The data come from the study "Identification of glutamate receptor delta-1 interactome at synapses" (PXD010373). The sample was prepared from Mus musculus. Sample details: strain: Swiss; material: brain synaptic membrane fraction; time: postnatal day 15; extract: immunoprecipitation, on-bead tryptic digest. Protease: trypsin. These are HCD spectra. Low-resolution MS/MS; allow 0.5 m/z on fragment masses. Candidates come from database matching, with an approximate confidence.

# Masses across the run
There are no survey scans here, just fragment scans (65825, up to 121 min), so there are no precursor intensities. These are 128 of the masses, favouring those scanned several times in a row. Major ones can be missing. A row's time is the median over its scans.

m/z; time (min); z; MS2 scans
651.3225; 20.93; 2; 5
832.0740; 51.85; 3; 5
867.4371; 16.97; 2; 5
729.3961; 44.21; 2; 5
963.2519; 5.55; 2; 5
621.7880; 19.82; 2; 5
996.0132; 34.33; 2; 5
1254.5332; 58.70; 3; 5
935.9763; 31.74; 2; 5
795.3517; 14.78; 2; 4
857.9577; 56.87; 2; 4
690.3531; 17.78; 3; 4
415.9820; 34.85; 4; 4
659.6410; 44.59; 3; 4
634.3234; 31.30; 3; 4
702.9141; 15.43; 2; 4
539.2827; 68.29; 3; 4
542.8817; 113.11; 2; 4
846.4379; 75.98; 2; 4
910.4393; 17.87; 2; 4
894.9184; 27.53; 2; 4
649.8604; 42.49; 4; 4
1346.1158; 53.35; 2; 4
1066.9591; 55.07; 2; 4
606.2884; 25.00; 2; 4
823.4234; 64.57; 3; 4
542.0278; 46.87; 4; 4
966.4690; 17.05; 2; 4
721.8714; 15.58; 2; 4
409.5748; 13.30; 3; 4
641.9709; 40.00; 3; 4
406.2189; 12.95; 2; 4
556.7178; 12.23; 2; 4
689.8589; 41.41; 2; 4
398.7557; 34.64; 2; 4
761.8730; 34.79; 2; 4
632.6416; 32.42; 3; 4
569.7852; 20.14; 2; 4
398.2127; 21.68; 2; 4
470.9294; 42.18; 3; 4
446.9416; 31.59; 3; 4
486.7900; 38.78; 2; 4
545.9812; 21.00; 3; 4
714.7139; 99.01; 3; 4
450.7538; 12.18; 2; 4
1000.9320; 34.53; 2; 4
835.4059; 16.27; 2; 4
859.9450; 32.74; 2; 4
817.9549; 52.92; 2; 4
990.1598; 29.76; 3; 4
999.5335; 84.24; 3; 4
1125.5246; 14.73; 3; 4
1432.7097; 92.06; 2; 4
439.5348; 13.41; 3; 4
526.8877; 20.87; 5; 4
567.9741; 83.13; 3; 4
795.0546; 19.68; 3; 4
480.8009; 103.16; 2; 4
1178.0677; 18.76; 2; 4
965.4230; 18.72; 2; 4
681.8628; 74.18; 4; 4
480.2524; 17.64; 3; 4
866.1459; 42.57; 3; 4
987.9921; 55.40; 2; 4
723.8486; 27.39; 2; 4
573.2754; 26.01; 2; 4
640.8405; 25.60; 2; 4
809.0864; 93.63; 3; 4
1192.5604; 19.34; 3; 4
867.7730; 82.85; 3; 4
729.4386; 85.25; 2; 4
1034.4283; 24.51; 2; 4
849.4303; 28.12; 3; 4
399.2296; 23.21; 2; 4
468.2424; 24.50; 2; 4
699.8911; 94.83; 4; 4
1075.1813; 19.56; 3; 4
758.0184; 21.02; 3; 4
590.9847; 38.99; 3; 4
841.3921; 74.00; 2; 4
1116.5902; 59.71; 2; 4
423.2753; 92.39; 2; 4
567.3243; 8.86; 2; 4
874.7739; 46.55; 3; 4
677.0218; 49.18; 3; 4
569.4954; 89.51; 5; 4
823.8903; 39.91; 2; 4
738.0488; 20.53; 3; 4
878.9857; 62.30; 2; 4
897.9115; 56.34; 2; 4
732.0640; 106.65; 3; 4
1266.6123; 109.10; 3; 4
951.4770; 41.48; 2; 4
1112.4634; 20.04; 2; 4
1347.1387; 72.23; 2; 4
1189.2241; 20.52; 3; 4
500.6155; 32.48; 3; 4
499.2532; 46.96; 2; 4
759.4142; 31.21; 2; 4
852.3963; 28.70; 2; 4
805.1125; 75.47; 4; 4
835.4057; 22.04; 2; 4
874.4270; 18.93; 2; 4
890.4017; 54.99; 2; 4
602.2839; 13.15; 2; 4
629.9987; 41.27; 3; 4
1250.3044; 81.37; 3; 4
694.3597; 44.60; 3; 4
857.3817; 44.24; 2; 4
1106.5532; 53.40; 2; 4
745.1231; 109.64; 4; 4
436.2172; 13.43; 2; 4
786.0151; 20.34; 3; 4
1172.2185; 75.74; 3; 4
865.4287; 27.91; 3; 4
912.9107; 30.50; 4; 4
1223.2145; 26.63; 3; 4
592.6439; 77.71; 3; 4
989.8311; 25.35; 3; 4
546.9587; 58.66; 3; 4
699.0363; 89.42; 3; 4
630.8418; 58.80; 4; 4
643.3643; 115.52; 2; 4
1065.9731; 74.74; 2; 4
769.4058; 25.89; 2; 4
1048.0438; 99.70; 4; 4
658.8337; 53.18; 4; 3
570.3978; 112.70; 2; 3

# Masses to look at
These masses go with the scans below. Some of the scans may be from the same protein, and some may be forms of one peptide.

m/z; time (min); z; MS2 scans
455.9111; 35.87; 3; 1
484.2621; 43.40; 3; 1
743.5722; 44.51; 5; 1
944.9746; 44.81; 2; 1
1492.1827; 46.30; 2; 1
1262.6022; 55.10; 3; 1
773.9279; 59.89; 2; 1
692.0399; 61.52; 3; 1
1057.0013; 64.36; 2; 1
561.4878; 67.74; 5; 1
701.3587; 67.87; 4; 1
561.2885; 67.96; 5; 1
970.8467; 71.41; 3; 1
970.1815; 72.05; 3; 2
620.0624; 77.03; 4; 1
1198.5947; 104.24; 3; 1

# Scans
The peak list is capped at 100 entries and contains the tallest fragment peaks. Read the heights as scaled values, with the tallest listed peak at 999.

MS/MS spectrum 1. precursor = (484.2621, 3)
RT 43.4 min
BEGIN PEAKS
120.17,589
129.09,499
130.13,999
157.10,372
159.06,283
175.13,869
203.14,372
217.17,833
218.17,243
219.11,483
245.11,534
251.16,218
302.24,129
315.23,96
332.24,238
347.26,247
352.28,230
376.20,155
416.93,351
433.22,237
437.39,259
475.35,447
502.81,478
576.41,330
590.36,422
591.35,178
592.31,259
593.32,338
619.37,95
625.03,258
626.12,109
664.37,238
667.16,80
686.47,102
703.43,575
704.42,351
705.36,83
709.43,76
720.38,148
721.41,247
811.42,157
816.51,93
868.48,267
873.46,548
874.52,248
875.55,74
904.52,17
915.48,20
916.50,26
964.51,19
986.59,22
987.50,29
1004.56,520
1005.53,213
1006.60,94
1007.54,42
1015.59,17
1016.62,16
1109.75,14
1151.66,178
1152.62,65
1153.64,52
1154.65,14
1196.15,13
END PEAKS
Ion assignments: 175.13: y1+, 120.17: immonium F, 703.43: y6+, 873.46: y8+, 1004.56: y9+, 502.81: y9++, 475.35: y4+, 590.36: y5+, 157.10: y1-H2O+, 203.14: b2+, 416.93: y11+++, 576.41: y10++, 437.39: y8++, 625.03: y11++, 874.52: y8+ isotope, 347.26: y3+, 352.28: y6++, 1005.53: y9+ isotope, 591.35: y5+ isotope, 1151.66: y10+, 816.51: y7+, 667.16: y12-NH3++, 1152.62: y10+ isotope, 987.50: y9-NH3+, 986.59: y9-H2O+
Suggested sequence: TTPFMGIIDKTAR (0.99)
From: Protein TANC2 (Tanc2, A2A690)

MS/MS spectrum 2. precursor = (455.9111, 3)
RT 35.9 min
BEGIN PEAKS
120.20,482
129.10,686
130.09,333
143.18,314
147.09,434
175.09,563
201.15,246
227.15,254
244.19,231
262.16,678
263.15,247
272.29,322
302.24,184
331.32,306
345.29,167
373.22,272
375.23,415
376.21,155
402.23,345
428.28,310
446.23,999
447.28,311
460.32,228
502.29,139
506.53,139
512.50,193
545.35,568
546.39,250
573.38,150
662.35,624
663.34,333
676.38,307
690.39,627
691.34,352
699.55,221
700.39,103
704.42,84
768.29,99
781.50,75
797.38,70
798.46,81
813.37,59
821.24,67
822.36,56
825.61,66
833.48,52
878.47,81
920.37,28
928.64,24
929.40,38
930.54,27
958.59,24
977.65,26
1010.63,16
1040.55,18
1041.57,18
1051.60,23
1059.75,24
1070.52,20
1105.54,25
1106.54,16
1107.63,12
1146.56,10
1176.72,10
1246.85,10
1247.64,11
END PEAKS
Ion assignments: 446.23: b4+, 129.10: y1-H2O+, 262.16: y2+, 690.39: b6+, 545.35: y5+, 120.20: immonium F, 147.09: y1+, 375.23: y3+, 691.34: b6+ isotope, 402.23: b7-H2O++, 272.29: b5++, 447.28: b4+ isotope, 428.28: b4-H2O+, 676.38: y6+, 227.15: b2-NH3+, 546.39: y5+ isotope, 244.19: b2+, 345.29: b3+, 502.29: y9-H2O++, 878.47: b8+, 920.37: y8+, 1105.54: y10-NH3+, 1106.54: y10-NH3+ isotope
Suggested sequence: SRTTPFMGIIDK (0.99)
From: Protein TANC2 (Tanc2, A2A690)

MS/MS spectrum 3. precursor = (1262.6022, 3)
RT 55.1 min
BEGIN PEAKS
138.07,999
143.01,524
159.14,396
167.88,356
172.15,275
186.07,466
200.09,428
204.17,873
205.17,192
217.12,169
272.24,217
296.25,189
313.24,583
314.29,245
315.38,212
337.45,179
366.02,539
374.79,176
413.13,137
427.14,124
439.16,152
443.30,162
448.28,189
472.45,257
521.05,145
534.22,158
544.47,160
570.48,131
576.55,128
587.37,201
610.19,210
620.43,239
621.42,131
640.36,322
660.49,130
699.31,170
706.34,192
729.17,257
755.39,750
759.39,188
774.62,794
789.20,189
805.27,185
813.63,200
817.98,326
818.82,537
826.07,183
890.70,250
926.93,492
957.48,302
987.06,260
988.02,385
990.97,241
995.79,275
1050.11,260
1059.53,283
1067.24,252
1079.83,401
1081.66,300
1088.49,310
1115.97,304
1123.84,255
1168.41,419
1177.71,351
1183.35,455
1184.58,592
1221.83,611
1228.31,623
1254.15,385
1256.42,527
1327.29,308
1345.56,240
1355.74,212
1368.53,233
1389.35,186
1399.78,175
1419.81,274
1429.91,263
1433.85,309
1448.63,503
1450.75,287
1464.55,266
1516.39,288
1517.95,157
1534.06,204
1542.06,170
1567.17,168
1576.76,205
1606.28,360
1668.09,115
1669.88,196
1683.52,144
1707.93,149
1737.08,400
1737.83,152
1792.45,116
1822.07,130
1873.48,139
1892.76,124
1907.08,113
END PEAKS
Ion assignments: 774.62: y15++, 755.39: y7+ or b7+, 313.24: b3+, 1256.42: precursor-H2O+++, 200.09: b2+, 1168.41: b22++, 1737.08: y33++, 817.98: y16++, 640.36: y6-H2O+, 957.48: y9+, 1450.75: y14+, 172.15: a2+, 272.24: y2+, 587.37: y5+
Suggested sequence: QAIPESEAEDQERDPPSATVSPGPIPESDPADLSPR isolated at M+1 (0.85) / none of these (0.15)
From: Protein MTSS 1 (Mtss1, Q8R1S4)

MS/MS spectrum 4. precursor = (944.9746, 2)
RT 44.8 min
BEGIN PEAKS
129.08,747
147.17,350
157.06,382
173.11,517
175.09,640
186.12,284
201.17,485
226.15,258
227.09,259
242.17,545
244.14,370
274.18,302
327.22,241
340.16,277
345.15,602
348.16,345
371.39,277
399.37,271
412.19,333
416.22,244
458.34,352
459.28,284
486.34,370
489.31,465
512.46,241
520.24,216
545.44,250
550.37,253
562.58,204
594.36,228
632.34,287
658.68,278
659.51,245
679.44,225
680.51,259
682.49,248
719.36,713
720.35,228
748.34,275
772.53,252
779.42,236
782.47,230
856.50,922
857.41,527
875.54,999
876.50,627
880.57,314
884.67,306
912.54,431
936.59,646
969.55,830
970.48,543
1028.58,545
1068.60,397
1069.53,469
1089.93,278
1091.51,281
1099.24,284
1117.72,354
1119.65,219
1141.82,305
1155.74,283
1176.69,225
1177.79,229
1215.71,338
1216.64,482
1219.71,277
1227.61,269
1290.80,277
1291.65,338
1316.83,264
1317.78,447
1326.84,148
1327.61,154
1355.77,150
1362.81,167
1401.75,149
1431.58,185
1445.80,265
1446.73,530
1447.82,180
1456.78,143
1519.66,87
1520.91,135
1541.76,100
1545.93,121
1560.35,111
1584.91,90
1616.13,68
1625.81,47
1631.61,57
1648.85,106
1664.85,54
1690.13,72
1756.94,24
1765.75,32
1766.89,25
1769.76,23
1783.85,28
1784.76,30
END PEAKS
Ion assignments: 856.50: y8+, 969.55: y9+, 719.36: y7+, 175.09: y1+, 345.15: b4+, 970.48: y9+ isotope, 857.41: y8+ isotope, 1068.60: y10+, 157.06: y1-H2O+, 458.34: y4+, 1215.71: y11+, 274.18: y2+, 632.34: y6+, 1445.80: y13+, 1316.83: y12+, 545.44: y5+, 416.22: a5+, 327.22: b4-H2O+, 720.35: y7+ isotope, 1431.58: b14+, 1769.76: y17-H2O+
Suggested sequence: TGDAVETFVLHSSSPSVR (0.99)
From: Triple functional domain protein (Trio, Q0KL02)

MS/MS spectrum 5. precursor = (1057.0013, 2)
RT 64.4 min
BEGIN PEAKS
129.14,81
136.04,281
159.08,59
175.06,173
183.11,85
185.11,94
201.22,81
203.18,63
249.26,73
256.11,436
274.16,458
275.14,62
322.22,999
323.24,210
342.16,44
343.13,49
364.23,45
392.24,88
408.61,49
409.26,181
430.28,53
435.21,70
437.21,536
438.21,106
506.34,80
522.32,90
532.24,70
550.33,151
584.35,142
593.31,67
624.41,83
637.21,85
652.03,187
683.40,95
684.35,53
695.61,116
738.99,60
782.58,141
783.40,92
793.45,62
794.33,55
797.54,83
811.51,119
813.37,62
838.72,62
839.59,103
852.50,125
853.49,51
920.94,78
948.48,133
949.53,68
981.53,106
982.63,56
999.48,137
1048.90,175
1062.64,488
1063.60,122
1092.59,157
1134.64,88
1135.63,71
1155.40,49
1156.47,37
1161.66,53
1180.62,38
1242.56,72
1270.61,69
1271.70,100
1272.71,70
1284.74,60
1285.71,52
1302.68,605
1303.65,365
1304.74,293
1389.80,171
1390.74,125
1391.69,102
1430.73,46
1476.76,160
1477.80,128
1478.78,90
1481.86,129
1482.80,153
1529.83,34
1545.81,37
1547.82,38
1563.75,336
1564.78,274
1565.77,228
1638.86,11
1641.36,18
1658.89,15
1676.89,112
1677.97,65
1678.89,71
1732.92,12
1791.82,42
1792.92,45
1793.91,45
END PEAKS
Ion assignments: 322.22: y2+, 1302.68: y11+, 437.21: y3+ or b4+, 274.16: b3+, 256.11: b3-H2O+, 1303.65: y11+ isotope, 1563.75: y14+, 136.04: immonium Y, 1564.78: y14+ isotope, 652.03: y11++ or b13++, 409.26: a4+, 175.06: a2+ or y1+, 1389.80: y12+, 1476.76: y13+, 1092.59: y9+, 550.33: b5+, 584.35: y4+, 782.58: y14++, 999.48: y18++, 948.48: y7+, 1477.80: y13+ isotope, 1390.74: y12+ isotope, 811.51: y6+ or b8+, 695.61: y12++, 1676.89: y15+, 683.40: y5+, 185.11: b2-H2O+, 522.32: a5+, 637.21: b6+, 532.24: b5-H2O+, 949.53: y7+ isotope, 1677.97: y15+ isotope, 203.18: b2+, 738.99: y13++, 684.35: y5+ isotope, 1430.73: b14+, 1792.92: b17+ isotope, 1791.82: b17+, 1545.81: y14-H2O+, 1529.83: b15+
Suggested sequence: DSAYISSSPLGSHQVFDFR (0.99)
From: Protein TANC2 (Tanc2, A2A690)

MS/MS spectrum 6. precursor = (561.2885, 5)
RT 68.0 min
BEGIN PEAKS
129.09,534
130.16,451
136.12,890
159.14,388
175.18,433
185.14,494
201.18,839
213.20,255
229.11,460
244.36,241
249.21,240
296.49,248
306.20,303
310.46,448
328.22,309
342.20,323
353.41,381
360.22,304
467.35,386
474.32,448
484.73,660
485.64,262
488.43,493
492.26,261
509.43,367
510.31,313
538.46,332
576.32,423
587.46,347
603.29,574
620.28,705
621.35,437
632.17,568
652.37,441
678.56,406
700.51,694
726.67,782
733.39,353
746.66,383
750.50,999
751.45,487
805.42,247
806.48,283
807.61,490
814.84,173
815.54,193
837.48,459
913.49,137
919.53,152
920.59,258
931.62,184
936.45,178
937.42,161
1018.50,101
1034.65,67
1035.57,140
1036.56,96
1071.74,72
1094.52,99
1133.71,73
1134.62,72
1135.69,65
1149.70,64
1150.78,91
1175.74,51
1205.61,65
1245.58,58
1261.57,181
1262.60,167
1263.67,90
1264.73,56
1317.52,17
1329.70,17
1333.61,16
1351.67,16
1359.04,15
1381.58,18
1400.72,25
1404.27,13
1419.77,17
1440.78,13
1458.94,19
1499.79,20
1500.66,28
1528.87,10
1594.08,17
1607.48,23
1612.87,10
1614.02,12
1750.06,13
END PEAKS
Ion assignments: 750.50: b6+ or y14++, 603.29: y5+, 488.43: y4+, 652.37: y18+++ or b11++, 175.18: y1+, 576.32: y16+++, 159.14: immonium W, 467.35: y13+++, 509.43: b4+, 538.46: y15+++, 342.20: y3-H2O+, 360.22: y3+, 492.26: b4-NH3+, 805.42: y7+, 815.54: b22+++, 1261.57: y12+, 936.45: a8+, 1262.60: y12+ isotope, 919.53: y8+, 1018.50: y9+, 1133.71: y10+, 1499.79: y14+, 1614.02: y15+ isotope, 1612.87: y15+
Suggested sequence: QGHWQIVDLLLTHGADVNMADKQGR (0.99)
From: Protein TANC2 (Tanc2, A2A690)

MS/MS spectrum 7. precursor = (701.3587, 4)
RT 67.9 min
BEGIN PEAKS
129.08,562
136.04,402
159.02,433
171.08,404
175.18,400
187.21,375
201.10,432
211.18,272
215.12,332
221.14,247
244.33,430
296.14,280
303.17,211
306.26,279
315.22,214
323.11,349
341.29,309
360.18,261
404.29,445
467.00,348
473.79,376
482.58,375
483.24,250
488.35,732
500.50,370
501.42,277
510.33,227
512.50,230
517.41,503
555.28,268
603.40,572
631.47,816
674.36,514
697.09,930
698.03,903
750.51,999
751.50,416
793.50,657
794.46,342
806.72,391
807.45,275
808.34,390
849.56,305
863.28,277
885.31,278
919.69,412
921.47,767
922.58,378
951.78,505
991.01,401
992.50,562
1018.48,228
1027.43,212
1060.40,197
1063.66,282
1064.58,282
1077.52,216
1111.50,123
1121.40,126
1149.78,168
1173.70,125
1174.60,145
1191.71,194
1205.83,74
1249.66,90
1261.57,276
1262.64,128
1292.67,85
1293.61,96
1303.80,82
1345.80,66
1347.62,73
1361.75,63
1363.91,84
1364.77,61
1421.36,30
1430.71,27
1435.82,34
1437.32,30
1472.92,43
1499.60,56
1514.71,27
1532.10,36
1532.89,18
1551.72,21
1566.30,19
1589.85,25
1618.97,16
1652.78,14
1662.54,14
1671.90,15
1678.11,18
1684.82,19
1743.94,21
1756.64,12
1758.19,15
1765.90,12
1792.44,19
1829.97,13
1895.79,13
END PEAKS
The same neutral mass as scan 6, at another charge and at about the same time. The peaks in common include scan 6's y1+, y3+, y4+, y5+, y9+, y12+, y13+++ and y14+.
Ion assignments: 750.51: y14++ or b6+, 697.09: precursor-H2O++++, 631.47: y12++, 488.35: y4+, 603.40: y5+, 674.36: y6+, 159.02: immonium W, 175.18: y1+, 806.72: y15++, 323.11: b3+, 467.00: y13+++, 849.56: b7+, 306.26: b3-NH3+, 863.28: y16++, 1261.57: y12+, 360.18: y3+, 1018.48: y9+, 1077.52: b9+, 1027.43: y19++, 1262.64: y12+ isotope, 1173.70: b10-NH3+, 1303.80: b11+, 1499.60: y14+
Suggested sequence: QGHWQIVDLLLTHGADVNMADKQGR (0.99)
From: Protein TANC2 (Tanc2, A2A690)

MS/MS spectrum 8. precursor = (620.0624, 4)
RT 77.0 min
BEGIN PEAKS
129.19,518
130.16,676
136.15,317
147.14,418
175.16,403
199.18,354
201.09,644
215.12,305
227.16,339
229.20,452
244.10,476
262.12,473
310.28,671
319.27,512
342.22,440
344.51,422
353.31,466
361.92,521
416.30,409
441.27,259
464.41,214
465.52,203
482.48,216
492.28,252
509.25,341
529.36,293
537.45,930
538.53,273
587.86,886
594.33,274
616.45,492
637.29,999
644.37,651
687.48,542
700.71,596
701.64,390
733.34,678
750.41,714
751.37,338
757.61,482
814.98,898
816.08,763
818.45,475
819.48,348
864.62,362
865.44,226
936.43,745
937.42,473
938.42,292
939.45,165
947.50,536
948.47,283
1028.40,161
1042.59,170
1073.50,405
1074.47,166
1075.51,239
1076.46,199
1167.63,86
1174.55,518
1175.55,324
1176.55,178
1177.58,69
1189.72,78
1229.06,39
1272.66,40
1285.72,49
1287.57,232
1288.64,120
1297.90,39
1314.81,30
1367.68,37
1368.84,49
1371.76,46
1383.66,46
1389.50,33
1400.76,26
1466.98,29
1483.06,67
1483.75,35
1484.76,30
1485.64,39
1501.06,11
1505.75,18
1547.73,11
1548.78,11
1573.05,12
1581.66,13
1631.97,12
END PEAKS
Against scan 7, this peptide measures about 325.19 Da lighter. Moved by the same mass, divided by the ion's charge: scan 7's y12+ to 936.43 (y9+ here), y14+ to 1174.55 (y11+ here), y15++ to 644.37 (y12++ here), y16++ to 700.71 (y13++ here), y19++ to 864.62 (y16++ here).
Ion assignments: 637.29: b5+, 537.45: y10++, 814.98: y15++, 587.86: y11++, 936.43: y9+, 750.41: b6+, 644.37: y12++, 700.71: y13++, 947.50: b8-NH3+, 1174.55: y11+, 129.19: y1-H2O+, 319.27: b5++, 757.61: y14++, 262.12: y2+, 937.42: y9+ isotope, 147.14: y1+, 1073.50: y10+, 864.62: y16++, 509.25: b4+, 751.37: b6+ isotope, 1175.55: y11+ isotope, 948.47: b8-NH3+ isotope, 594.33: y5+, 492.28: b4-NH3+, 1287.57: y12+, 1074.47: y10+ isotope, 1288.64: y12+ isotope, 1285.72: b11-H2O+, 1383.66: y13-NH3+, 1400.76: y13+
Suggested sequence: QGHWQIVDLLLTHGADVNM[Oxidation]ADK (0.98)
From: Protein TANC2 (Tanc2, A2A690)

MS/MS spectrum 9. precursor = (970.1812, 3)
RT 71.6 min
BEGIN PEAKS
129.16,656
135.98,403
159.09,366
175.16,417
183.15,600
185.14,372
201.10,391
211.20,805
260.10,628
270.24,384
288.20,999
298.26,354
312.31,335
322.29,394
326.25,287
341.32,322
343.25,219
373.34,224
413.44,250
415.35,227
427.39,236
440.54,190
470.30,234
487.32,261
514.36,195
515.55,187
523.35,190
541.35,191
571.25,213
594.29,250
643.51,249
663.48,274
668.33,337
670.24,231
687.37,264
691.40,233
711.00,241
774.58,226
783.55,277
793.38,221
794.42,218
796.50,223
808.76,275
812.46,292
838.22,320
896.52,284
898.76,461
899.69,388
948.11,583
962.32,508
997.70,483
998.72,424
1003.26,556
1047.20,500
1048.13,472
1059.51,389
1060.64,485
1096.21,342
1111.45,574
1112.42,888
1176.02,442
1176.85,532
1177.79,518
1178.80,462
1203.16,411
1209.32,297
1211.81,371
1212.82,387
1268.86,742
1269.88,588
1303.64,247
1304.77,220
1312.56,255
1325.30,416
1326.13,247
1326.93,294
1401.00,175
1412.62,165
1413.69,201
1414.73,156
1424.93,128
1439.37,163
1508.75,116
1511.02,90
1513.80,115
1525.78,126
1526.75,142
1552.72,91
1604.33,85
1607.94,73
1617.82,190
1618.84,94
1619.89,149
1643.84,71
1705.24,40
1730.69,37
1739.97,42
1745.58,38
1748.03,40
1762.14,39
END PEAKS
Ion assignments: 288.20: y2+, 1268.86: y24++, 260.10: b2+, 948.11: y18++, 1047.20: y20++, 997.70: y19++, 898.76: y17++, 1176.02: y22++, 175.16: y1+, 1325.30: y25++, 270.24: y2-H2O+, 1211.81: y23++, 1209.32: b23-H2O++, 812.46: y15++ or b23+++, 687.37: b6+, 487.32: b4+, 643.51: b12++, 470.30: b4-NH3+, 670.24: y6+ or b6-NH3+, 373.34: b3+, 571.25: y5+, 541.35: b5-NH3+, 1511.02: y14+
Suggested sequence: MQINAEEVVVGDLVEVKGGDRVPADLR (0.99)
From: Sodium/potassium-transporting ATPase subunit alpha-2 (Atp1a2, Q6PIE5)

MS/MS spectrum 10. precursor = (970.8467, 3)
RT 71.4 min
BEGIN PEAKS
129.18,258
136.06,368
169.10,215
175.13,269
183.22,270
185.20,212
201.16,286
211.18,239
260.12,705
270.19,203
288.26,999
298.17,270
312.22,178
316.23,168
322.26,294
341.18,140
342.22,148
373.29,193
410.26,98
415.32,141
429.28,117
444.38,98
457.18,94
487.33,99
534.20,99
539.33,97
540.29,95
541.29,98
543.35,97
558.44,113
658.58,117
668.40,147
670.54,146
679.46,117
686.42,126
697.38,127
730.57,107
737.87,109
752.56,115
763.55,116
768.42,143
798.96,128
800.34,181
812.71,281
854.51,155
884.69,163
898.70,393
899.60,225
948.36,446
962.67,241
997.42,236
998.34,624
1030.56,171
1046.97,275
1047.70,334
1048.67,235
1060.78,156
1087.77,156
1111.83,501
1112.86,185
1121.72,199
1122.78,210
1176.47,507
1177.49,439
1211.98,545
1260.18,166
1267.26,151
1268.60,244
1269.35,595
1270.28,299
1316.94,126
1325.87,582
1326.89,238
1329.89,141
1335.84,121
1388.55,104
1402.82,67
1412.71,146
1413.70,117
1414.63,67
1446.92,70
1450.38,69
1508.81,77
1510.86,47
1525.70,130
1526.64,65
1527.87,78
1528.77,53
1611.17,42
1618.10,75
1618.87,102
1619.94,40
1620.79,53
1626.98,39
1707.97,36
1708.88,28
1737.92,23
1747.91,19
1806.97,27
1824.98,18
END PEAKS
Ion assignments: 288.26: y2+, 260.12: b2+, 1211.98: y23++, 1176.47: y22++, 1111.83: y21++, 948.36: y18++, 898.70: y17++, 812.71: y15++ or b23+++, 1046.97: y20++, 175.13: y1+, 1268.60: y24++ or b12-NH3+, 997.42: y19++ or b9-NH3+, 270.19: y2-H2O+, 373.29: b3+, 854.51: b16-H2O++, 670.54: y6+, 558.44: b5+, 487.33: b4+, 541.29: b5-NH3+, 457.18: y4-NH3+, 1510.86: y14+, 1626.98: b15+, 1707.97: b16-H2O+
Suggested sequence: MQINAEEVVVGDLVEVKGGDRVPADLR isolated at M+2 (0.99)
From: Sodium/potassium-transporting ATPase subunit alpha-2 (Atp1a2, Q6PIE5)

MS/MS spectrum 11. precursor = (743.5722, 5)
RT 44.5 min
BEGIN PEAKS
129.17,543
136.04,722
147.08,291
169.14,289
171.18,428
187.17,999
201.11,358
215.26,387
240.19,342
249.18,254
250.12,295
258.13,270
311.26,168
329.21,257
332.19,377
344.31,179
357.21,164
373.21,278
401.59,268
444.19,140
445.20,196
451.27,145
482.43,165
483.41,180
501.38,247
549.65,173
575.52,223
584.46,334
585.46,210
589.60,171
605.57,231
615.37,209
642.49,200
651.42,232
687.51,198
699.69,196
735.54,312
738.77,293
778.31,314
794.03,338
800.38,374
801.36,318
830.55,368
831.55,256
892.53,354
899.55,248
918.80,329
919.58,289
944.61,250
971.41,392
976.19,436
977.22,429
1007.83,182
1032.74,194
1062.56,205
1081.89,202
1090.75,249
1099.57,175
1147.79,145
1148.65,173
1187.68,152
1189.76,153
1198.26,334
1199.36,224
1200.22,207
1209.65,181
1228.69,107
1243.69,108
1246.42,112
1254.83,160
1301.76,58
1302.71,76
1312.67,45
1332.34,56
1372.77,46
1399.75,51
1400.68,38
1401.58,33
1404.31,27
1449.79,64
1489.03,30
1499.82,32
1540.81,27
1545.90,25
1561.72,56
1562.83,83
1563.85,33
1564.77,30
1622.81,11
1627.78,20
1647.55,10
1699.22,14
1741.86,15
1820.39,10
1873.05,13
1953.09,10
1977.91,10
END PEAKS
Ion assignments: 187.17: y3++, 136.04: immonium Y, 129.17: y1-H2O+, 976.19: y17++, 830.55: b8+, 201.11: a2+, 794.03: y14++, 1198.26: y21++, 918.80: y16++, 147.08: y1+, 373.21: y3+, 258.13: y2-H2O+, 329.21: a3+, 1081.89: y29+++ or y19-NH3++, 1032.74: y18++, 357.21: b3+, 1254.83: y22++, 1147.79: y20++, 444.19: y4+, 1302.71: b12-NH3+, 1404.31: b25++
Suggested sequence: VEKDSTGLVNYLTDDLNSYTSPHEKKPHTAPEK (0.99)
From: Ankyrin-2 (Ank2, Q8C8R3)

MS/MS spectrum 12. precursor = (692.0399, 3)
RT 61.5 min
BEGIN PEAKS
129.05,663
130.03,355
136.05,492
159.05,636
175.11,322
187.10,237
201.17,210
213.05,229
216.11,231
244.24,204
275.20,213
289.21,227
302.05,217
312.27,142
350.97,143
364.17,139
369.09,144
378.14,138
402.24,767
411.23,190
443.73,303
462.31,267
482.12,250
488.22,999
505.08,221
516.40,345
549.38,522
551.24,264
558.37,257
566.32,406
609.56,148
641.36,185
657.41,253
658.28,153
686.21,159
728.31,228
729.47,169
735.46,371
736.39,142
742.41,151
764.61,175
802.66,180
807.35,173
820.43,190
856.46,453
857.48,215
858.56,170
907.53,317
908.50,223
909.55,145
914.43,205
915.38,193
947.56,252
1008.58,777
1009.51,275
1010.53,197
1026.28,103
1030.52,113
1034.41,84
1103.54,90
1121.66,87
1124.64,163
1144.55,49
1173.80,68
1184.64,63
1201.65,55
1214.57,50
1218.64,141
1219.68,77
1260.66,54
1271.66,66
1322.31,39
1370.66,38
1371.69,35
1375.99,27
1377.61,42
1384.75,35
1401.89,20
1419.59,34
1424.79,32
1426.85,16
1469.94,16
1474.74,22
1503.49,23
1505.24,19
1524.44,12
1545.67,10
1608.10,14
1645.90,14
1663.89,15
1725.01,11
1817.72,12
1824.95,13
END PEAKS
Ion assignments: 1008.58: y8+, 136.05: immonium Y, 856.46: b8+, 175.11: y1+, 907.53: y7+, 1009.51: y8+ isotope, 558.37: y4+, 657.41: y5+, 216.11: b2+, 908.50: y7+ isotope, 505.08: y8++, 857.48: b8+ isotope, 411.23: y3+, 820.43: y6+, 686.21: precursor-H2O+++, 742.41: b7+, 1218.64: y10+, 1121.66: y9+, 1219.68: y10+ isotope, 1201.65: y10-NH3+, 1663.89: b15+, 1645.90: b15-H2O+
Suggested sequence: NTDIKGLNPLTSYVFHVR (0.99)
From: Ephrin type-A receptor 4 (Epha4, Q03137)

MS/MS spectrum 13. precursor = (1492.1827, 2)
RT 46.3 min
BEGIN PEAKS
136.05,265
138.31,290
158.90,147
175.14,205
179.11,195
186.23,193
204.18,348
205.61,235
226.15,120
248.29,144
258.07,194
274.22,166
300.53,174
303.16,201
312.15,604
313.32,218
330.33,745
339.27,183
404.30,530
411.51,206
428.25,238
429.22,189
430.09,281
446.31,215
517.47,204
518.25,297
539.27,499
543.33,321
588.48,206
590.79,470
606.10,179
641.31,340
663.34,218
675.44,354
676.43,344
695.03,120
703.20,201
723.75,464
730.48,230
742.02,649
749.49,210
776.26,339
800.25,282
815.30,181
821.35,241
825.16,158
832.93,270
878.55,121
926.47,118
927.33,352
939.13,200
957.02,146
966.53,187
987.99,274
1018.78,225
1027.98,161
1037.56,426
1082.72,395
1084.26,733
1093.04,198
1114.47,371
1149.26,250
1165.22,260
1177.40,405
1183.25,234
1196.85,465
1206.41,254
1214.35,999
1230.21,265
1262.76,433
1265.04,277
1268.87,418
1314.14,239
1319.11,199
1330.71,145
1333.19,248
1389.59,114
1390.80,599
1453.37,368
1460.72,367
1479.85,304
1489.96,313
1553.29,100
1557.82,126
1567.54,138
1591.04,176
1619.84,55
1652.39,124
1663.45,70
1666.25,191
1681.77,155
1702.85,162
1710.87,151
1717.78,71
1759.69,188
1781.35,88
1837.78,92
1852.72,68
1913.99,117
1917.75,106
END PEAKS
Ion assignments: 1214.35: y21++, 330.33: b3+, 312.15: b3-H2O+, 1390.80: y12+, 404.30: y3+, 539.27: b5-H2O+, 1262.76: y11+, 675.44: y6+, 776.26: y7+, 1489.96: y13+, 136.05: immonium Y, 1018.78: y9+, 411.51: b4-H2O+, 588.48: y5+, 175.14: y1+, 517.47: y4+, 303.16: y2+, 966.53: b9-H2O+
Suggested sequence: VTEVQPSDQYSMEVQDENQTSAITQR (0.99)
From: Protein TANC2 (Tanc2, A2A690)

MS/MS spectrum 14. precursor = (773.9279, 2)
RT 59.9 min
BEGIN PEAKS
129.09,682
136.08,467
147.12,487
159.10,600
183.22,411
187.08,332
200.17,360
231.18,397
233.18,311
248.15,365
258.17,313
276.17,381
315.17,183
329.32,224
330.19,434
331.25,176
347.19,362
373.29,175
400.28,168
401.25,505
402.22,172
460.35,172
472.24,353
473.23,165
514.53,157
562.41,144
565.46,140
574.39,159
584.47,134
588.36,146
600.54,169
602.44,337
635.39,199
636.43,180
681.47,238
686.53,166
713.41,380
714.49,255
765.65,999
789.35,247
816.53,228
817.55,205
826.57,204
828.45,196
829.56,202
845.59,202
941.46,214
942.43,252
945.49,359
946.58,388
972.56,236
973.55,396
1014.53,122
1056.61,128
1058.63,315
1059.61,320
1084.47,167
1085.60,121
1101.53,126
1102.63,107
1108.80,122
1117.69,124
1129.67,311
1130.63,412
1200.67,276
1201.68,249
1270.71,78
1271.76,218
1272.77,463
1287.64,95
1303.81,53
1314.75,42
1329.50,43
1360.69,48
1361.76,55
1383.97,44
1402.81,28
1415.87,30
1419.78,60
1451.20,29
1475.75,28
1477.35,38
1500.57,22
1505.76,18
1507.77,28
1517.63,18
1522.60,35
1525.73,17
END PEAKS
Ion assignments: 129.09: y1-H2O+, 401.25: b4-NH3+, 147.12: y1+, 330.19: b3-NH3+, 276.17: b2+, 713.41: b7-H2O+, 248.15: a2+, 347.19: b3+, 945.49: y8+, 472.24: b5-NH3+, 602.44: b6+, 1058.63: y9+, 258.17: b2-H2O+, 1129.67: y10+, 1200.67: y11+, 942.43: b9-NH3+, 1201.68: y11+ isotope, 816.53: y7+, 329.32: b3-H2O+, 1271.76: y12+, 941.46: b9-H2O+, 828.45: b8-H2O+, 331.25: y3+, 402.22: b4-NH3+ isotope, 460.35: y4+, 400.28: b4-H2O+, 574.39: a6+, 588.36: y5+, 565.46: y10++, 584.47: b6-H2O+, 1287.64: b12+, 1270.71: b12-NH3+
Suggested sequence: QFAAALEDLKEAIK (0.99)
From: Protein TANC2 (Tanc2, A2A690)

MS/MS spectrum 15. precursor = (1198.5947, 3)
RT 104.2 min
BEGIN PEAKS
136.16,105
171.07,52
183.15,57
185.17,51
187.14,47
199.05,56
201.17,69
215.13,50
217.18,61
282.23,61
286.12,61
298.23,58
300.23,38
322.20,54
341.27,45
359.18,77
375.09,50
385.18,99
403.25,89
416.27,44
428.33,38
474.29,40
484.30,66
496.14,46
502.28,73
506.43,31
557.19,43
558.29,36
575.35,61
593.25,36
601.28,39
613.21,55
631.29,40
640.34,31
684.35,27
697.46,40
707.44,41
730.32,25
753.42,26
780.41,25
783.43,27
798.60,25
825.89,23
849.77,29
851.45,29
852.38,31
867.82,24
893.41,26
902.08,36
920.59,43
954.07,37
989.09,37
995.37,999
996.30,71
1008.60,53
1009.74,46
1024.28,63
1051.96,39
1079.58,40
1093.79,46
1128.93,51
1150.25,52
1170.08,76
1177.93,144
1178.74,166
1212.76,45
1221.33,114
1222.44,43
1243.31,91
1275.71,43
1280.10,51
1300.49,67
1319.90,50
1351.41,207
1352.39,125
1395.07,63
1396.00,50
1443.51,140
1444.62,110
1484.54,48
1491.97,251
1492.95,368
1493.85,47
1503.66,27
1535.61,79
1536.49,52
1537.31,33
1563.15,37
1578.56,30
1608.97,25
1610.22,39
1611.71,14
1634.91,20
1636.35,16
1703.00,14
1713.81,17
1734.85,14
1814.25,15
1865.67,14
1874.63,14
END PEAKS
Ion assignments: 1491.97: y28++, 1351.41: y25++, 1177.93: y22++, 1443.51: y27++, 1221.33: y23++, 136.16: immonium Y, 403.25: b8++, 359.18: b4-H2O+, 171.07: b2-H2O+, 215.13: y2-NH3+, 416.27: y4-NH3+, 593.25: b6-H2O+, 902.08: y17++, 851.45: y8+, 1608.97: y30++, 780.41: y7+, 1634.91: b16+
Suggested sequence: TSSTFSPPSPYSPPNSRPLSSPLDELASLFNSGR isolated at M+1 (0.99)
From: Unconventional myosin-XVI (Myo16, Q5DU14)

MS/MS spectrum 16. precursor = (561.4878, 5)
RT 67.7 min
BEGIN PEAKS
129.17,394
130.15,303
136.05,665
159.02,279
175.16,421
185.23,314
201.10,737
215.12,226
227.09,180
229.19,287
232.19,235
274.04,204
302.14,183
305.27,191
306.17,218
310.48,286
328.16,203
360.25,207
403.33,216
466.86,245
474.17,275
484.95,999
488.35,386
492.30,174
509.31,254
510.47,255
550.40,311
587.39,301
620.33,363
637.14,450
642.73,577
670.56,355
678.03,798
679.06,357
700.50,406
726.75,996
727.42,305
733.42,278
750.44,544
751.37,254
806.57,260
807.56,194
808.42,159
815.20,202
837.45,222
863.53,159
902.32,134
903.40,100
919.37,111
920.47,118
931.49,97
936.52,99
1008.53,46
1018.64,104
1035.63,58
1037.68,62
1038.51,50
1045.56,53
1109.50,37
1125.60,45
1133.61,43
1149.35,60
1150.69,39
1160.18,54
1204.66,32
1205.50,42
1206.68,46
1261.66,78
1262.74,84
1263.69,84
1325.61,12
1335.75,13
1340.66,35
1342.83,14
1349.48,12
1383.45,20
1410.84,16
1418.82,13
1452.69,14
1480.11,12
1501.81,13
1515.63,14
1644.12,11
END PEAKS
Ion assignments: 750.44: b6+ or y14++, 637.14: b5+, 175.16: y1+, 488.35: y4+, 620.33: b5-NH3+, 159.02: immonium W, 733.42: b6-NH3+, 509.31: b4+, 232.19: y2+, 215.12: y2-NH3+, 306.17: b3-NH3+, 403.33: y7++, 360.25: y3+, 815.20: b22+++, 305.27: b3-H2O+, 302.14: y5++, 492.30: b4-NH3+, 863.53: y16++, 902.32: y8-NH3+, 920.47: y17++, 919.37: y8+, 1018.64: y9+, 936.52: a8+, 1261.66: y12+, 1149.35: b21-H2O++, 1133.61: y10+, 1204.66: y11+
Suggested sequence: QGHWQIVDLLLTHGADVNMADKQGR isolated at M+1 (0.90) / QGHWQIVDLLLTHGADVN[Deamidated]MADKQGR (0.05)
A deamidated peptide is hard to tell from a heavier isotope of the unmodified one.
From: Protein TANC2 (Tanc2, A2A690)

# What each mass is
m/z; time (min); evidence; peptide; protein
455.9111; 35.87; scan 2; SRTTPFMGIIDK; Tanc2
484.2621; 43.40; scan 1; TTPFMGIIDKTAR; Tanc2
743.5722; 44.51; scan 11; VEKDSTGLVNYLTDDLNSYTSPHEKKPHTAPEK; Ank2
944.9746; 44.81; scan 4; TGDAVETFVLHSSSPSVR; Trio
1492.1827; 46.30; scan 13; VTEVQPSDQYSMEVQDENQTSAITQR; Tanc2
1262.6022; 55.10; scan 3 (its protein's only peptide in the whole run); QAIPESEAEDQERDPPSATVSPGPIPESDPADLSPR isolated at M+1; Mtss1 (rests on one peptide)
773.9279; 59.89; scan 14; QFAAALEDLKEAIK; Tanc2
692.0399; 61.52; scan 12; NTDIKGLNPLTSYVFHVR; Epha4
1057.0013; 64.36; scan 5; DSAYISSSPLGSHQVFDFR; Tanc2
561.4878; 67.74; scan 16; QGHWQIVDLLLTHGADVNMADKQGR isolated at M+1; Tanc2
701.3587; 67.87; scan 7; QGHWQIVDLLLTHGADVNMADKQGR; Tanc2
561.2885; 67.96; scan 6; QGHWQIVDLLLTHGADVNMADKQGR; Tanc2
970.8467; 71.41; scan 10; MQINAEEVVVGDLVEVKGGDRVPADLR isolated at M+2; Atp1a2
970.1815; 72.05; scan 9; MQINAEEVVVGDLVEVKGGDRVPADLR; Atp1a2
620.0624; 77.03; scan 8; QGHWQIVDLLLTHGADVNM[Oxidation]ADK; Tanc2
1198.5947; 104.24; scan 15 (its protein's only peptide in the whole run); TSSTFSPPSPYSPPNSRPLSSPLDELASLFNSGR isolated at M+1; Myo16 (rests on one peptide)

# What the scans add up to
- Scans 1, 2, 5, 6, 7, 8, 13, 14 and 16: 7 peptides of Protein TANC2 (Tanc2, A2A690). These scans cover residues 102-127, 1077-1101, 1340-1353, 1455-1473 and 1844-1858 of its 1994 residues.